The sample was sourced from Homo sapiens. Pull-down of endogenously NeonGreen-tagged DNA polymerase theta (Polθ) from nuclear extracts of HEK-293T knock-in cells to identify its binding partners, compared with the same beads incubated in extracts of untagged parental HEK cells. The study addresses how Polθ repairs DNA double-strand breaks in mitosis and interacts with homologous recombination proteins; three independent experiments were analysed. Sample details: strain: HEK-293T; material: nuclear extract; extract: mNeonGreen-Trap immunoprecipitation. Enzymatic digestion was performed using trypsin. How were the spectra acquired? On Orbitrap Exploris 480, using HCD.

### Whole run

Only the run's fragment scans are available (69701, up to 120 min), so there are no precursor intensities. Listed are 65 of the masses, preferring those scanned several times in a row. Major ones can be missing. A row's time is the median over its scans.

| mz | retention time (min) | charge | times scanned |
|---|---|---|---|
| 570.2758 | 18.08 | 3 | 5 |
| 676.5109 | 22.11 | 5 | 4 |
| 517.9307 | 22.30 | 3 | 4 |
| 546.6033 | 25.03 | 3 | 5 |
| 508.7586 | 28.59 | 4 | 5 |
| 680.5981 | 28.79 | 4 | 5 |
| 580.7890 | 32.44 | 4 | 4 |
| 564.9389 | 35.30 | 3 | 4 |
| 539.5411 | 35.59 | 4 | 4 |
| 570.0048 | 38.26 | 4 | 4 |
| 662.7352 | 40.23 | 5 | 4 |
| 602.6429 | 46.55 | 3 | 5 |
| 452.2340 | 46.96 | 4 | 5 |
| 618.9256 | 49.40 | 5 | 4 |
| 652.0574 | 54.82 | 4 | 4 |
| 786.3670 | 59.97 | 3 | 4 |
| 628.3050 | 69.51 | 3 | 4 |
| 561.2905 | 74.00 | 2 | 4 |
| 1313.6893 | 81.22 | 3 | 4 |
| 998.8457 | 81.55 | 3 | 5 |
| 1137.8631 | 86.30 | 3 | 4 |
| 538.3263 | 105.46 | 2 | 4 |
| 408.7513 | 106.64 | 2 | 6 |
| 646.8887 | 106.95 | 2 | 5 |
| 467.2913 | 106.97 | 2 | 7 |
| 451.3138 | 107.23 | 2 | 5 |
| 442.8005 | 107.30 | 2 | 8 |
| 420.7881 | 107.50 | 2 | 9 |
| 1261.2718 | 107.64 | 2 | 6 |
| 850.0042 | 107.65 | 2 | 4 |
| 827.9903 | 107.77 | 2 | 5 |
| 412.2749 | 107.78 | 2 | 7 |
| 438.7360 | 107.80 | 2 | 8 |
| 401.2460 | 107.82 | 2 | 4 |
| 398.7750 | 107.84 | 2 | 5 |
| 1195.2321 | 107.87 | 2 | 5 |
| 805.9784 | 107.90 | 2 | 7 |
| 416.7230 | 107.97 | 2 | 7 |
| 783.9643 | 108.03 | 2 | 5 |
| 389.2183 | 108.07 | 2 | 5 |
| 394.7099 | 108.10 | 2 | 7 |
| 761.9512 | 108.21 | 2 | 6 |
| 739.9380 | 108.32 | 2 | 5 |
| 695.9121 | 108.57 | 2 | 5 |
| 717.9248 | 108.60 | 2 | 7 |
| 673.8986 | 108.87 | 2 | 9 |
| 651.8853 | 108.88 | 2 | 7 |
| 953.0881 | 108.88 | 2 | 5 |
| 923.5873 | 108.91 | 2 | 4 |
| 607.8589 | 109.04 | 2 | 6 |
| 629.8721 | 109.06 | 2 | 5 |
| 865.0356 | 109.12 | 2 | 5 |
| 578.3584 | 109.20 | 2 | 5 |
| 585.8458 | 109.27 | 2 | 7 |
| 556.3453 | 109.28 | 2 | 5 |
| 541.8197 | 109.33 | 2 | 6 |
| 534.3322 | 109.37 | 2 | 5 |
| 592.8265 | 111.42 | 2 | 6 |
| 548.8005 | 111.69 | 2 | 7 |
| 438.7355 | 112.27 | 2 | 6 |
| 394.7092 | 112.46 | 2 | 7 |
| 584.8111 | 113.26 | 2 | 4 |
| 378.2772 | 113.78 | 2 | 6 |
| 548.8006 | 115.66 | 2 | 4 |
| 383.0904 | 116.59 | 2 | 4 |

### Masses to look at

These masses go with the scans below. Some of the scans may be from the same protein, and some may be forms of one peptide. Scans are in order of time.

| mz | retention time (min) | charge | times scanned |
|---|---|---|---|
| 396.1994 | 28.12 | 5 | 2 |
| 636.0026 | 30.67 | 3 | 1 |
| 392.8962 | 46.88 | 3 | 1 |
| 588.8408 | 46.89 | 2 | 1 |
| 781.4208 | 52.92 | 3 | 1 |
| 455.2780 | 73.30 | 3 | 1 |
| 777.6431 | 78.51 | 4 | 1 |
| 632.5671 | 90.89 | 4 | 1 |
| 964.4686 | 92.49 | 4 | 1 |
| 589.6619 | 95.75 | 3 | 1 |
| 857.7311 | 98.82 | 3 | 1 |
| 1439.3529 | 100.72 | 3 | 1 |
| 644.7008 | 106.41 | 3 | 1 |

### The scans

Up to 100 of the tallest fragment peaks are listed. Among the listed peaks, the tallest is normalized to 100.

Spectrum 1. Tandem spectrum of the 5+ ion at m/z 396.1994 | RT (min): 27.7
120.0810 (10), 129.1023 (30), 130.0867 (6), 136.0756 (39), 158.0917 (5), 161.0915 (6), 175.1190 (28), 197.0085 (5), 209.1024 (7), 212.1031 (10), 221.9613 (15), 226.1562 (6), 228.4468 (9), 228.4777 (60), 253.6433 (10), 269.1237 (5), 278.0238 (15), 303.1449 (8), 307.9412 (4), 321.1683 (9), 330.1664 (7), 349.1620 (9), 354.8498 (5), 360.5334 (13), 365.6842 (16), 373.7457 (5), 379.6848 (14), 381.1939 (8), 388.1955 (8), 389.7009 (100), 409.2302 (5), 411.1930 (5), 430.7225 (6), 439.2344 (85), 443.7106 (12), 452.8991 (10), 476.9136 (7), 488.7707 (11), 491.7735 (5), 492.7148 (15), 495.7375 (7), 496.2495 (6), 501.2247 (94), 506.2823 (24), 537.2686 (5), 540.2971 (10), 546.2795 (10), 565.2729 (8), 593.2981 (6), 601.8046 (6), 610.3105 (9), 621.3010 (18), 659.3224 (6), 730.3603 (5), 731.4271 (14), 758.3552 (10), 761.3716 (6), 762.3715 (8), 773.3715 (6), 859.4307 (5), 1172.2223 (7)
Peptide call: YRTEAHQDVVGRFNER
Reliability: 99%
Assignments:
120.0810	immonium F
136.0756	immonium Y
158.0917	y1-NH3
175.1190	y1
209.1024	internal AH
303.1449	b2-NH3
379.6848	b6^2
389.7009	y6^2
430.7225	y7-NH3^2
439.2344	y7^2
443.7106	b7^2
452.8991	y11^3
488.7707	y8^2
492.7148	b8-NH3^2
501.2247	b8^2
546.2795	y9^2
565.2729	y4
601.8046	y10-NH3^2
610.3105	y10^2
621.3010	b5
730.3603	a6
758.3552	b6
761.3716	y6-NH3

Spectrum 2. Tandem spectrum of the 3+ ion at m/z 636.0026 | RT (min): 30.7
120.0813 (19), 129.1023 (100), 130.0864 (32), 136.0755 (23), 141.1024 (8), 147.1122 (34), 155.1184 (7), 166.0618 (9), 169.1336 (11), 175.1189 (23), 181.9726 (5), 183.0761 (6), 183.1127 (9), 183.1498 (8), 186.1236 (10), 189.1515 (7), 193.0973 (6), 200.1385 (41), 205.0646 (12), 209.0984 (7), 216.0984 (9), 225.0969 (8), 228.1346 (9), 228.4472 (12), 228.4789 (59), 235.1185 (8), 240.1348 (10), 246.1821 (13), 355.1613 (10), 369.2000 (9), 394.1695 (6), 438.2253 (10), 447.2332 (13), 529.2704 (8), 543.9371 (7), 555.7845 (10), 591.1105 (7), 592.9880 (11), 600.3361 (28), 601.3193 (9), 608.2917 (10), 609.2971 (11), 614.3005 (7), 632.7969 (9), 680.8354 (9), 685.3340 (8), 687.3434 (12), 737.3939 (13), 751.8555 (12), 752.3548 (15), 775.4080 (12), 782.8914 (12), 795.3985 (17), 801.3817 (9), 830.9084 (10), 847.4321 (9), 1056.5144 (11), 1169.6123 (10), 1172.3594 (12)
Peptide call: EHRQTIQYIHPADAVK
Reliability: 90%
Assignments:
129.1023	y1-H2O
130.0864	y1-NH3
136.0755	immonium Y
147.1122	y1
246.1821	y2
355.1613	internal PADA
369.2000	y7^2
438.2253	b7-H2O^2
447.2332	b7^2
592.9880	y15^3
600.3361	y6
737.3939	y7
795.3985	b13^2
830.9084	b14^2
1056.5144	b8
1169.6123	b9

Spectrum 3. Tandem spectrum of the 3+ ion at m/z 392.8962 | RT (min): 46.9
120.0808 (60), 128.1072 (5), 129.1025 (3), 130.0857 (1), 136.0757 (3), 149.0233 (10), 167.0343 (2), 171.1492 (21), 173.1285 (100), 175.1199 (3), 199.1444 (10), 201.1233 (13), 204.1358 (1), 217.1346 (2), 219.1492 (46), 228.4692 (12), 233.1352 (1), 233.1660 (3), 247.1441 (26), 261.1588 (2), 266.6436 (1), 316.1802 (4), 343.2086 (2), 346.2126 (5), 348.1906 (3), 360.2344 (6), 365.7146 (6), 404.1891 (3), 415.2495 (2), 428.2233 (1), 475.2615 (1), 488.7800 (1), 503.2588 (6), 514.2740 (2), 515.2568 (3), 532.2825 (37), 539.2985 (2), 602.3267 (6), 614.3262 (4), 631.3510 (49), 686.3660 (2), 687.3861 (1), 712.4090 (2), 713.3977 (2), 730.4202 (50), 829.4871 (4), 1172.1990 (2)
Peptide call: SLFVVVGDRGK
Reliability: 99%
Assignments:
120.0808	immonium F
129.1025	y1-H2O
130.0857	y1-NH3
171.1492	internal VV-CO
173.1285	a2
199.1444	internal VV
201.1233	b2
204.1358	y2
219.1492	internal FV-CO
233.1660	internal LF-CO
247.1441	internal FV
261.1588	internal LF
266.6436	y5^2
316.1802	y6^2
343.2086	y3-NH3
346.2126	internal FVV
348.1906	b3
360.2344	y3
365.7146	y7^2
415.2495	y8^2
428.2233	internal VGDR
475.2615	y4
488.7800	y9^2
514.2740	y5-H2O
515.2568	y5-NH3
532.2825	y5
614.3262	y6-NH3
631.3510	y6
712.4090	y7-H2O
713.3977	y7-NH3
730.4202	y7
829.4871	y8

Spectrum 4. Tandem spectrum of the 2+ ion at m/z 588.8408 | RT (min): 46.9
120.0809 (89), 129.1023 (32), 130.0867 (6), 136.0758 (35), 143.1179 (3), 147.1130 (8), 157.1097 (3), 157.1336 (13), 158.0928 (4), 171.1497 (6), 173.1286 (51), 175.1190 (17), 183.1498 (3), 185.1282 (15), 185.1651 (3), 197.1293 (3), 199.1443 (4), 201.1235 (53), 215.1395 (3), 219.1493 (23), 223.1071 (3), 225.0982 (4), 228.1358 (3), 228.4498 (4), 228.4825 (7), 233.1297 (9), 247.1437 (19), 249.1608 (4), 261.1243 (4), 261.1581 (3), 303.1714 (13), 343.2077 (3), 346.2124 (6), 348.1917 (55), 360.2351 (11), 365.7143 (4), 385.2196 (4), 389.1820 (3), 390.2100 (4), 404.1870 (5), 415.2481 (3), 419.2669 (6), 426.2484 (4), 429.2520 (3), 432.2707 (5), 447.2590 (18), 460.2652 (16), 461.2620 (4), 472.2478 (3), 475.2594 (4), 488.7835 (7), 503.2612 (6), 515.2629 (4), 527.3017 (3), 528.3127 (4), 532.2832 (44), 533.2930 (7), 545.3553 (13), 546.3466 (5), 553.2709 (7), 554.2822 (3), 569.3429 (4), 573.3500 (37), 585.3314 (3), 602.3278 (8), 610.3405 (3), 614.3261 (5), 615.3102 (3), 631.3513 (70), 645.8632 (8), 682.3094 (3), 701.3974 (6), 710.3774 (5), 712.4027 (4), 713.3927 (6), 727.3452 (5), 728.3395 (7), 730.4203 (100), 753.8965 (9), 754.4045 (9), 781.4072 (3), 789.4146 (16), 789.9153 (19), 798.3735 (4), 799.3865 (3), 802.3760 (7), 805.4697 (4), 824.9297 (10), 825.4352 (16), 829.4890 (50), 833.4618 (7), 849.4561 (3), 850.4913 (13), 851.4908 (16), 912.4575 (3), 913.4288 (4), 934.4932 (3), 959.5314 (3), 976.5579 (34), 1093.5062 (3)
The same neutral mass as scan 3, at another charge and at about the same time. Recurring here: that scan's y4, y5, y6, y7, y7^2, y8, y8^2 and y9^2.
Peptide call: SLFVVVGDRGK
Reliability: 99%
Assignments:
120.0809	immonium F
129.1023	y1-H2O
130.0867	y1-NH3
147.1130	y1
171.1497	internal VV-CO
173.1286	a2
199.1443	internal VV
201.1235	b2
219.1493	internal FV-CO
247.1437	internal FV
261.1581	internal LF
343.2077	y3-NH3
346.2124	internal FVV
348.1917	b3
360.2351	y3
365.7143	y7^2
415.2481	y8^2
419.2669	a4
429.2520	b4-H2O
447.2590	b4
475.2594	y4
488.7835	y9^2
528.3127	b5-H2O
532.2832	y5
614.3261	y6-NH3
631.3513	y6
712.4027	y7-H2O
713.3927	y7-NH3
730.4203	y7
829.4890	y8
959.5314	y9-NH3
976.5579	y9

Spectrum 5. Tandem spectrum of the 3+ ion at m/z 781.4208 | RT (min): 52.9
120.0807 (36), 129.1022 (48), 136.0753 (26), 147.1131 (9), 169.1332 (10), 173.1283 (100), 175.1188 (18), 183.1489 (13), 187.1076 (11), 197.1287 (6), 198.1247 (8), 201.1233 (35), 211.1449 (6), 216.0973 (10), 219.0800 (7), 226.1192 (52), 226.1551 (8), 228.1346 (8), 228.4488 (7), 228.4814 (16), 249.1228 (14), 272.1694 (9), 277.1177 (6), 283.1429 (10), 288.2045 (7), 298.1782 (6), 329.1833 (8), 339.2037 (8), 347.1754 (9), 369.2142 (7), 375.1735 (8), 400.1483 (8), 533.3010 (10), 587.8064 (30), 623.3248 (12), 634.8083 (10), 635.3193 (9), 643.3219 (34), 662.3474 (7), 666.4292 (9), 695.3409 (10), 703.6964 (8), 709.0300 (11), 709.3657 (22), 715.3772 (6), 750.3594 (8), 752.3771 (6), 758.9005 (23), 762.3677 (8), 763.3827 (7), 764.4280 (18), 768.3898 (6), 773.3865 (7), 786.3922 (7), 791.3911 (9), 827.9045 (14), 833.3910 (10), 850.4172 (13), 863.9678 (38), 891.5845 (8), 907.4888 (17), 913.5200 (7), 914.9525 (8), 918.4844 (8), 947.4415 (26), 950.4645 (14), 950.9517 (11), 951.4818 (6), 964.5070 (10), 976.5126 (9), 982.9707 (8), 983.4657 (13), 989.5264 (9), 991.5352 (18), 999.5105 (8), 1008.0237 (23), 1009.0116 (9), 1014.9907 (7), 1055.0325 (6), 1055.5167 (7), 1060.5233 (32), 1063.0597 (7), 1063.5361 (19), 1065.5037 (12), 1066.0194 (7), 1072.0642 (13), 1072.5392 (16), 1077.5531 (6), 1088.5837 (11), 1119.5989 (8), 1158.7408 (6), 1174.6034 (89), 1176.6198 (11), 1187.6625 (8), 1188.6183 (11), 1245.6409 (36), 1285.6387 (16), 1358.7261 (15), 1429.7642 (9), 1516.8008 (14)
Peptide call: no confident match

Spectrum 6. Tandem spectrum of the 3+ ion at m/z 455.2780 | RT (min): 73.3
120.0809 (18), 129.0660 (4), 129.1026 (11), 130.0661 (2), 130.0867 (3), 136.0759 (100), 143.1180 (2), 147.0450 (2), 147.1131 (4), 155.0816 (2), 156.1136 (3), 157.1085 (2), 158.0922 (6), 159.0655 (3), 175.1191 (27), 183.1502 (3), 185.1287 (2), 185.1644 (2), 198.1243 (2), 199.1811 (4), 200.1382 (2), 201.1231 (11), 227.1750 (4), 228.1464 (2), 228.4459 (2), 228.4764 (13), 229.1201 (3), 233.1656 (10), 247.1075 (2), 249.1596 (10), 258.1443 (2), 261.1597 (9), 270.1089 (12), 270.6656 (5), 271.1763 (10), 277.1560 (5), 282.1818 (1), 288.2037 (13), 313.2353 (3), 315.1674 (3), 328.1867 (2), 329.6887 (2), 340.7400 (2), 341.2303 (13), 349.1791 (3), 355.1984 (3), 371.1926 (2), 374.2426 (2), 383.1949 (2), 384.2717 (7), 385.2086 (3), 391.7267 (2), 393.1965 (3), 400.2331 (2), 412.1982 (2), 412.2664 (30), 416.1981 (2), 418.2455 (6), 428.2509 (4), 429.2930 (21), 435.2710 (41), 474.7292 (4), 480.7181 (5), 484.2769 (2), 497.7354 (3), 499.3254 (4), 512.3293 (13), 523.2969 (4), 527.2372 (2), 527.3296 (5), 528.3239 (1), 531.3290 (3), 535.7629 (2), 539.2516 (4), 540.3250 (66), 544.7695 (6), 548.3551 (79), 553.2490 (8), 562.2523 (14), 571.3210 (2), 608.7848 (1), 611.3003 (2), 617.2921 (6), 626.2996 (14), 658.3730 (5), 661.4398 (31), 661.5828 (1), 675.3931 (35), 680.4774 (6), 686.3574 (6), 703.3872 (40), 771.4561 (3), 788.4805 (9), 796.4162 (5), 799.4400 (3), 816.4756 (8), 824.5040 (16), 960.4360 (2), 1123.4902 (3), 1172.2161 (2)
Peptide call: RALAQYLLFLR
Reliability: 99%
Assignments:
120.0809	immonium F
136.0759	immonium Y
157.1085	y1-H2O
158.0922	y1-NH3
175.1191	y1
185.1287	internal AL
198.1243	b4-NH3^2
199.1811	internal LL-CO
227.1750	internal LL
228.1464	b2
233.1656	internal LF-CO
249.1596	internal YL-CO
261.1597	internal LF
270.6656	b5^2
271.1763	y2-NH3
277.1560	internal YL
288.2037	y2
313.2353	a3
341.2303	b3
374.2426	internal LLF
384.2717	a4
412.2664	b4
418.2455	y3-NH3
435.2710	y3
512.3293	a5
523.2969	b5-NH3
531.3290	y4-NH3
540.3250	b5
548.3551	y4
661.4398	y5
675.3931	a6
686.3574	b6-NH3
703.3872	b6
788.4805	a7
799.4400	b7-NH3
816.4756	b7
824.5040	y6

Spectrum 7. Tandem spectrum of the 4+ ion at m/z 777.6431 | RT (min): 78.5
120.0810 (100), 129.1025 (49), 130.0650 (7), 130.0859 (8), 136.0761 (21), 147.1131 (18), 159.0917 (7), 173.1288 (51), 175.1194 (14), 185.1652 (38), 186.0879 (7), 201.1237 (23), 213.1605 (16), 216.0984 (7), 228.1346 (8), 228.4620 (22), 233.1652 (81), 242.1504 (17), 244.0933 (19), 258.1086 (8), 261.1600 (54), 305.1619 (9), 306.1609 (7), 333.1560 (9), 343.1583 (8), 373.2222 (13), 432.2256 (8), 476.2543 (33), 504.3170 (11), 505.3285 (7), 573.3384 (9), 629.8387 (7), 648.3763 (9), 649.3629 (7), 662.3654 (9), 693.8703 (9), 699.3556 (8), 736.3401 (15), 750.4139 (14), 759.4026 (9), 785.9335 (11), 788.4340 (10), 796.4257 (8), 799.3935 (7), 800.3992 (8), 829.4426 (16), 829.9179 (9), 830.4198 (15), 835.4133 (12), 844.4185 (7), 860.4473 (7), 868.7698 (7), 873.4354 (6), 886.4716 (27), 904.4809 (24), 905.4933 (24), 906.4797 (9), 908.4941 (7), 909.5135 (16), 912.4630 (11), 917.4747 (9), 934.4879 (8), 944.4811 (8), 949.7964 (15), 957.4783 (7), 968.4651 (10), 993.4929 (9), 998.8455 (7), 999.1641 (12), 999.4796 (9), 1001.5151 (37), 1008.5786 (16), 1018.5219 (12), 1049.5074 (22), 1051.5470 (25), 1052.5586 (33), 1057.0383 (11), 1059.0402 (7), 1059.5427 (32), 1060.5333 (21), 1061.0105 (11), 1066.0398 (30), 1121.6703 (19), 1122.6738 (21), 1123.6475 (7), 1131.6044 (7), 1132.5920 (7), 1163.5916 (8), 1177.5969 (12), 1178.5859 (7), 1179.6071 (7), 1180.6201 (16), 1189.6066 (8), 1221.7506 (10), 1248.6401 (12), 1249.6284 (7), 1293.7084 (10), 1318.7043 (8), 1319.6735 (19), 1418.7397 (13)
Peptide call: LFNEVQEKAIEEQMVAAKDVVMEPTMK
Reliability: 99%
Assignments:
120.0810	immonium F
129.1025	y1-H2O
130.0859	y1-NH3
147.1131	y1
233.1652	a2
242.1504	internal VAA
261.1600	b2
476.2543	y4
736.3401	y6
830.4198	y15-H2O^2
835.4133	y7
868.7698	y23^3
934.4879	y8
949.7964	y25^3
957.4783	b17-NH3^2
968.4651	y17^2
998.8455	y26^3
1049.5074	y9
1059.5427	b9
1060.5333	y19^2
1177.5969	y10
1248.6401	y11
1319.6735	y12
1418.7397	y13
Probably mixed in: VLGEVYLHTWITENTSIPTR (3+, m/z 777.08): y1 175.1194, b2 213.1605, y3 373.2222, y5 573.3384, y8 917.4747, y9 1018.5219, y10 1131.6044

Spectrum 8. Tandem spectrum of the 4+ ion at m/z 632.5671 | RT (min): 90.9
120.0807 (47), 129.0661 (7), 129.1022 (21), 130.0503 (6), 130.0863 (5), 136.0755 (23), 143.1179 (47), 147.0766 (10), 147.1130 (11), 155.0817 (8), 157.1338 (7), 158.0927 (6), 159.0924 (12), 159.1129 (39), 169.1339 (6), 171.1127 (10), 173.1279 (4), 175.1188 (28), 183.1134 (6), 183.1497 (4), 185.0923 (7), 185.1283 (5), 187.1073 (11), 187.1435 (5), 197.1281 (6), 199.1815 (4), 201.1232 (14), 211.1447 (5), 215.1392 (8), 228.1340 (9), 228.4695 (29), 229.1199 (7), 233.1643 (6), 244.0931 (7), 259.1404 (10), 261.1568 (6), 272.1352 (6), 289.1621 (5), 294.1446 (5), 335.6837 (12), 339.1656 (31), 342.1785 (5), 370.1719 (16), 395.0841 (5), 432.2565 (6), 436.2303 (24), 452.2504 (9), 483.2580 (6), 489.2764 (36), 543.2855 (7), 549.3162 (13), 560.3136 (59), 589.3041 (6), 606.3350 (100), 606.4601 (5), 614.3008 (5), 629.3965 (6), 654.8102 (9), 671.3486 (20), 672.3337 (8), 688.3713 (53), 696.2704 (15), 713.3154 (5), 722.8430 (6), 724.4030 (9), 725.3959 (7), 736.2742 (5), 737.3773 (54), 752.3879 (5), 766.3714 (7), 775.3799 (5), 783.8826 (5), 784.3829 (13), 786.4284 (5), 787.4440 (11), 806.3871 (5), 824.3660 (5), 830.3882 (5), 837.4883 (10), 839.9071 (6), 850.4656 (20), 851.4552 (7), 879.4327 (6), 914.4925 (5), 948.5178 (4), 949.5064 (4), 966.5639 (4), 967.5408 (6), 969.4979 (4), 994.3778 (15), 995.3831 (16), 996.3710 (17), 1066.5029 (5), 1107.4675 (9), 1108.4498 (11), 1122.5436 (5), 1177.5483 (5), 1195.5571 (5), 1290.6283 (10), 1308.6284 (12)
Peptide call: SVDQLEKEIELPSGQLMGLFNR + an aluminium ion in place of three protons (+23.958 Da) (site open)
Reliability: 90%
Assignments:
120.0807	immonium F
158.0927	y1-NH3
159.1129	a2
175.1188	y1
187.1073	b2
272.1352	y2-NH3
289.1621	y2
370.1719	internal PSGQ
436.2303	y3
483.2580	internal PSGQL
543.2855	b5
549.3162	y4
589.3041	y5-NH3
606.3350	y5
614.3008	internal PSGQLM
654.8102	b11^2
696.2704	b6
737.3773	y6
766.3714	b14-H2O^2
775.3799	b14^2
824.3660	b7
830.3882	b15-H2O^2
850.4656	y7
1066.5029	b9
1177.5483	b10-H2O
1195.5571	b10
1290.6283	b11-H2O
1308.6284	b11

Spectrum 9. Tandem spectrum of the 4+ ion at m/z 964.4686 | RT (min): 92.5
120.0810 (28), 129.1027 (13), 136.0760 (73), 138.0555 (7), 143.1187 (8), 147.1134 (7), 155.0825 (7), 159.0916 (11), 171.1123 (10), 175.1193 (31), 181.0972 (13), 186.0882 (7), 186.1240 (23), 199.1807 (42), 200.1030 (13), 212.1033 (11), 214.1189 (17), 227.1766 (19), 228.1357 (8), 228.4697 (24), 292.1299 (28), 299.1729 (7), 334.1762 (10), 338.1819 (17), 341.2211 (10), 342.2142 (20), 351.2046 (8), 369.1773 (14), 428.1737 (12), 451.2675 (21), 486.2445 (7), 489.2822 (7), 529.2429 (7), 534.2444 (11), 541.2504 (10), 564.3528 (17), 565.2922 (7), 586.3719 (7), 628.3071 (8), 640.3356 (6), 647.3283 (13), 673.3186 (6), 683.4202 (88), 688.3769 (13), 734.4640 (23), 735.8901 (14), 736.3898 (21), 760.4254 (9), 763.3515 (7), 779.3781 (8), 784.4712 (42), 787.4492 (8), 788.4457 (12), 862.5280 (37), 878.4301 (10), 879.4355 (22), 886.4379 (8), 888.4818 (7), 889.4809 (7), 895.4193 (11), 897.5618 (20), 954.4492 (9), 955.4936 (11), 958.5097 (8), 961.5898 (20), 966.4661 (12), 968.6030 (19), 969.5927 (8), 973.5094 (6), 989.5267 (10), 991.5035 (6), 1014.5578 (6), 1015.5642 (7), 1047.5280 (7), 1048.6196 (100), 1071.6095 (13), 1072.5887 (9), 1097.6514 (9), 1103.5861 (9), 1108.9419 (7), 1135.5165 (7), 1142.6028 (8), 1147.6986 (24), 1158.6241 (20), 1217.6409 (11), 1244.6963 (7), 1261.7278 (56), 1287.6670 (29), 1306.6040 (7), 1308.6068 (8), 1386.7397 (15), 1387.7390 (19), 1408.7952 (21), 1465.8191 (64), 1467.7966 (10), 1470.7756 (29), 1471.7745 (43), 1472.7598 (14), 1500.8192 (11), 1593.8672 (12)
Peptide call: YCYYNETHKILGNTFGM[Oxidation]CVLQDFEALTPNLLAR picked at isotope +1
Reliability: 85%
Assignments:
120.0810	immonium F
136.0760	immonium Y
175.1193	y1
341.2211	internal VLQ
342.2142	y6^2
586.3719	y5
683.4202	y6
735.8901	y13-NH3^2
736.3898	y13-NH3^2 M+1
784.4712	y7
897.5618	y8
968.6030	y9
1097.6514	y10
1244.6963	y11
1470.7756	y13-NH3
1471.7745	y13-NH3 M+1

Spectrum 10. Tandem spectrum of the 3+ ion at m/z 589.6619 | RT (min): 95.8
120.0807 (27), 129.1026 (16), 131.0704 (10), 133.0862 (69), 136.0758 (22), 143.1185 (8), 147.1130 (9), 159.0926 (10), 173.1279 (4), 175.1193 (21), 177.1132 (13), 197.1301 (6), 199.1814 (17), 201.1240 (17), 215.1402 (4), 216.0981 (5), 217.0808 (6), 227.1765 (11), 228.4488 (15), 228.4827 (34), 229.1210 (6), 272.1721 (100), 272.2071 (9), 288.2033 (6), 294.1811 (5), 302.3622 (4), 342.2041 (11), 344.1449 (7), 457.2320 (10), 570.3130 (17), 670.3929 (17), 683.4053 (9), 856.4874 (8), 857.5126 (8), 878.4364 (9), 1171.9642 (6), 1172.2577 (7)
Peptide call: ILDIDIPMSVGIIDPR
Reliability: 99%
Assignments:
175.1193	y1
199.1814	a2
227.1765	b2
272.1721	y2
342.2041	b3
344.1449	internal DID
457.2320	internal LDID
570.3130	b5
670.3929	y6
683.4053	b6
856.4874	y8

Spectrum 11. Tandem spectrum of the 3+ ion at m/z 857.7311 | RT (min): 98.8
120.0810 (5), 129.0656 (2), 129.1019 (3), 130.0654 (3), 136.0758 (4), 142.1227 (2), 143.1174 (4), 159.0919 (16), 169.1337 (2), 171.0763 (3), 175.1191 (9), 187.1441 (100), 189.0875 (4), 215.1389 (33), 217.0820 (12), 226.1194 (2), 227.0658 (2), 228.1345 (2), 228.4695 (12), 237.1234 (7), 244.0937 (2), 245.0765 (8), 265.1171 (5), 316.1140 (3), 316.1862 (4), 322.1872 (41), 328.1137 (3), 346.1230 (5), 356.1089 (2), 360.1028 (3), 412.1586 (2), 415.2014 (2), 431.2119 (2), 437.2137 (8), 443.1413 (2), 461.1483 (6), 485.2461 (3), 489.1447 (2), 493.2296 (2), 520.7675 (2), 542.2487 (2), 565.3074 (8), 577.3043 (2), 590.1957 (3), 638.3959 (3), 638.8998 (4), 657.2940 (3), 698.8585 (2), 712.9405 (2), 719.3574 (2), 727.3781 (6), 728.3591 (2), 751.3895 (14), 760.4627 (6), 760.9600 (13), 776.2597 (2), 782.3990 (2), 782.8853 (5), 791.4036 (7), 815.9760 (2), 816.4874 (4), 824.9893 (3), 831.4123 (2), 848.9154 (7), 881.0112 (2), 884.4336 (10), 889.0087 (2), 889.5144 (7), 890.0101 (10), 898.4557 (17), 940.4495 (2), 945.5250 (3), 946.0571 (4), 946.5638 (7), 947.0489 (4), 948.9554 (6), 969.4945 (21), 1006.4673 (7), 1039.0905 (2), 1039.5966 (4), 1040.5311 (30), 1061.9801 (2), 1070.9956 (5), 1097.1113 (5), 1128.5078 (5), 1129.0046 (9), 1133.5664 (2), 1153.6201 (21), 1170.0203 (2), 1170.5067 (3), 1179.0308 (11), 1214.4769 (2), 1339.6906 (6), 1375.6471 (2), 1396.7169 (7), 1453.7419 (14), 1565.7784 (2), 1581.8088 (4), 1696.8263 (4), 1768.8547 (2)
Peptide call: TLTDEDEADQGGWLAAFWKDFR
Reliability: 99%
Assignments:
120.0810	immonium F
159.0919	immonium W
175.1191	y1
187.1441	a2
189.0875	internal TD-CO
215.1389	b2
217.0820	internal TD
227.0658	internal DE-H2O
244.0937	internal DQ
245.0765	internal DE
316.1140	internal DEA
316.1862	b3
322.1872	y2
328.1137	internal TDE-H2O
346.1230	internal TDE
360.1028	internal DED
431.2119	b4
437.2137	y3
461.1483	internal TDED
485.2461	y7^2
489.1447	internal DEDE
520.7675	y8^2
542.2487	b5-H2O
565.3074	y4
577.3043	y9^2
698.8585	y11^2
727.3781	y12^2
751.3895	y5
782.3990	y13-H2O^2
782.8853	y13-NH3^2
791.4036	y13^2
848.9154	y14^2
884.4336	y15^2
898.4557	y6
940.4495	y16-NH3^2
948.9554	y16^2
969.4945	y7
1006.4673	y17^2
1040.5311	y8
1061.9801	y18-H2O^2
1070.9956	y18^2
1128.5078	y19^2
1129.0046	y19^2 M+1
1153.6201	y9
1170.0203	y20-H2O^2
1170.5067	y20-NH3^2
1179.0308	y20^2
1214.4769	b12-H2O
1339.6906	y10
1396.7169	y11
1453.7419	y12
1581.8088	y13
1696.8263	y14

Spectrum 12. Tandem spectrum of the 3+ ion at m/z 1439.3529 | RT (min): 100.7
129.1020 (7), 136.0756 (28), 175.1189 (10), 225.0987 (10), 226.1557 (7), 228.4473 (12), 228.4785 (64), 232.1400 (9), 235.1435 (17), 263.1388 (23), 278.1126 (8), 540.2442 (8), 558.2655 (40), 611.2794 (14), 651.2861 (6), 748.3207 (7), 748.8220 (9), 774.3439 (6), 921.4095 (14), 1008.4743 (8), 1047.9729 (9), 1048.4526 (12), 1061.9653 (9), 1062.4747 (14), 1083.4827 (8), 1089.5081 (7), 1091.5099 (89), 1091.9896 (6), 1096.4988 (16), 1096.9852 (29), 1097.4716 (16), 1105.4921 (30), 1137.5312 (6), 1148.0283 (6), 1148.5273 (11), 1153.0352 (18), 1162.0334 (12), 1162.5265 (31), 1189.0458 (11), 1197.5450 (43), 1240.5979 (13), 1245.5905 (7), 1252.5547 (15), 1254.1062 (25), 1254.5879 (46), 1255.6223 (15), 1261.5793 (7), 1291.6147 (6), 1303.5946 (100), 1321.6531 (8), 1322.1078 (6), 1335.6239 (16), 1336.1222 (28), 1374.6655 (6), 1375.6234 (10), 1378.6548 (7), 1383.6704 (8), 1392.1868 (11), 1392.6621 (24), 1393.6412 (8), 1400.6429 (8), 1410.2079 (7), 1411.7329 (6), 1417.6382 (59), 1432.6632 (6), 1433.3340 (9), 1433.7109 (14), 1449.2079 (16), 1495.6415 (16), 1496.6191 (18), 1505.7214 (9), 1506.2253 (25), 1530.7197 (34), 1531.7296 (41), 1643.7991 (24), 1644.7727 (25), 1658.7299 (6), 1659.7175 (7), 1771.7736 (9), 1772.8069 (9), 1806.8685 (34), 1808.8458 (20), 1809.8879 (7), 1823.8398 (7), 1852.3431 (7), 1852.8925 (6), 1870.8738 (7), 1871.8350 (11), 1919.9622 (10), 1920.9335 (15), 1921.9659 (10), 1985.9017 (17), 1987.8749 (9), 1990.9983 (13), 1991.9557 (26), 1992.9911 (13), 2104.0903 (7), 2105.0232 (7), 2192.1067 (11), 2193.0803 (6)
Peptide call: VYYNAGPKDEDQDYIVDHSIAIYLLNPDGLFTDYYGR picked at isotope +3
Reliability: 99%
Assignments:
136.0756	immonium Y
175.1189	y1
225.0987	internal HS
226.1557	internal PK
232.1400	y2
235.1435	a2
263.1388	b2
278.1126	internal YN
540.2442	b4
558.2655	y4
611.2794	b5
651.2861	b6-NH3
748.3207	b13^2
748.8220	b13^2 M+1
774.3439	y6
921.4095	y7
1008.4743	b9
1061.9653	b18^2
1062.4747	b18^2 M+1
1091.5099	y9
1096.4988	b19-H2O^2
1096.9852	b19-NH3^2
1105.4921	b19^2
1137.5312	b10
1153.0352	b20-H2O^2
1162.0334	b20^2
1162.5265	b20^2 M+1
1189.0458	b21-NH3^2
1197.5450	b21^2
1245.5905	b22-NH3^2
1252.5547	b11
1254.1062	b22^2
1303.5946	y11
1335.6239	b23^2
1336.1222	b23^2 M+1
1383.6704	b24-NH3^2
1392.1868	b24^2
1417.6382	y12
1432.6632	precursor-NH3^3
1495.6415	b13
1505.7214	b26^2
1506.2253	b26^2 M+1
1530.7197	y13
1531.7296	y13 M+1
1643.7991	y14
1644.7727	y28-NH3^2
1658.7299	b14
1771.7736	b15
1806.8685	y15
1870.8738	b16
1919.9622	y16
1985.9017	b17
1990.9983	y17
2104.0903	y18

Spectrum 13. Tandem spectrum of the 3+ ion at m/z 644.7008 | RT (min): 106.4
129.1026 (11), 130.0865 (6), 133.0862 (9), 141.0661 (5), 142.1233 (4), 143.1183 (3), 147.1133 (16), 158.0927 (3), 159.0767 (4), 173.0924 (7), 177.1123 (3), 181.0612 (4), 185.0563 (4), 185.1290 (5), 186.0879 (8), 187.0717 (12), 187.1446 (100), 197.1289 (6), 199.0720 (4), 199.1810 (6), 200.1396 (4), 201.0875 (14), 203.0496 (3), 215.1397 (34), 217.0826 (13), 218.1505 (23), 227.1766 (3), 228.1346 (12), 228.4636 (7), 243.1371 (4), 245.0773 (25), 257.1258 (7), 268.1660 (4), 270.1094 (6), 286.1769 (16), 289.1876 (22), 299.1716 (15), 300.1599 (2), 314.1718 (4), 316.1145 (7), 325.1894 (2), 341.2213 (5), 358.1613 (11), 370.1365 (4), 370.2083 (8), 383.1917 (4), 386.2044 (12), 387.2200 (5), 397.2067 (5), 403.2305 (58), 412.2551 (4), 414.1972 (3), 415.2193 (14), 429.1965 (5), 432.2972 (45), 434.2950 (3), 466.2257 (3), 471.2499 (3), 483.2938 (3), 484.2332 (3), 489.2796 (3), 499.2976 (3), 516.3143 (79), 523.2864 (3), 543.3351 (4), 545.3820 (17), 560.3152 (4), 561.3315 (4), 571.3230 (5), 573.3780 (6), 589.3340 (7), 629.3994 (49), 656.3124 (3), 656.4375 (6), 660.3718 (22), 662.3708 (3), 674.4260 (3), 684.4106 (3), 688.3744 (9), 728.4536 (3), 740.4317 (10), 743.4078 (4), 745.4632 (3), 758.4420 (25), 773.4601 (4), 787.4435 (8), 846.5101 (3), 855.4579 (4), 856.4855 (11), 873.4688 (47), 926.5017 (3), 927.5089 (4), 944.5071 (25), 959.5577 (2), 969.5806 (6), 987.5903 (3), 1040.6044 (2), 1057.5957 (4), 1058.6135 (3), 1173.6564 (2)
Peptide call: none found

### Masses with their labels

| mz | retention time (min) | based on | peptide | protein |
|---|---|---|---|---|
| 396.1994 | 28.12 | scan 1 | YRTEAHQDVVGRFNER | NAT10 |
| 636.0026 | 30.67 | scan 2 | EHRQTIQYIHPADAVK | NAT10 |
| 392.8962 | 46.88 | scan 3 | SLFVVVGDRGK | NAT10 |
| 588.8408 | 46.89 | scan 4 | SLFVVVGDRGK | NAT10 |
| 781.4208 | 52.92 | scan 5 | no label | - |
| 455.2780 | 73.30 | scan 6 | RALAQYLLFLR | PXMP2 |
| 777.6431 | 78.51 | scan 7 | LFNEVQEKAIEEQMVAAKDVVMEPTMK | NAT10 |
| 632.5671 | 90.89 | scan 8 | SVDQLEKEIELPSGQLMGLFNR plus an aluminium ion in place of three protons (+23.958 Da), site not determined | NAT10 |
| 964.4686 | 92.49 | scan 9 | YCYYNETHKILGNTFGM[Oxidation]CVLQDFEALTPNLLAR picked at isotope +1 | NAT10 |
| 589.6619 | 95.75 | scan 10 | ILDIDIPMSVGIIDPR | TFCP2 |
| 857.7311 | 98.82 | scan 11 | TLTDEDEADQGGWLAAFWKDFR | NAT10 |
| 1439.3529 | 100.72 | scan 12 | VYYNAGPKDEDQDYIVDHSIAIYLLNPDGLFTDYYGR picked at isotope +3 | SCO2 |
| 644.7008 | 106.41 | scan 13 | no label | - |

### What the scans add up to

- Scans 1, 2, 3, 4, 7, 8, 9 and 11: 7 peptides of RNA cytidine acetyltransferase (NAT10, Q9H0A0). These scans cover residues 24-34, 104-136, 171-186, 363-378, 751-772, 876-897 and 905-931 of its 1025 residues.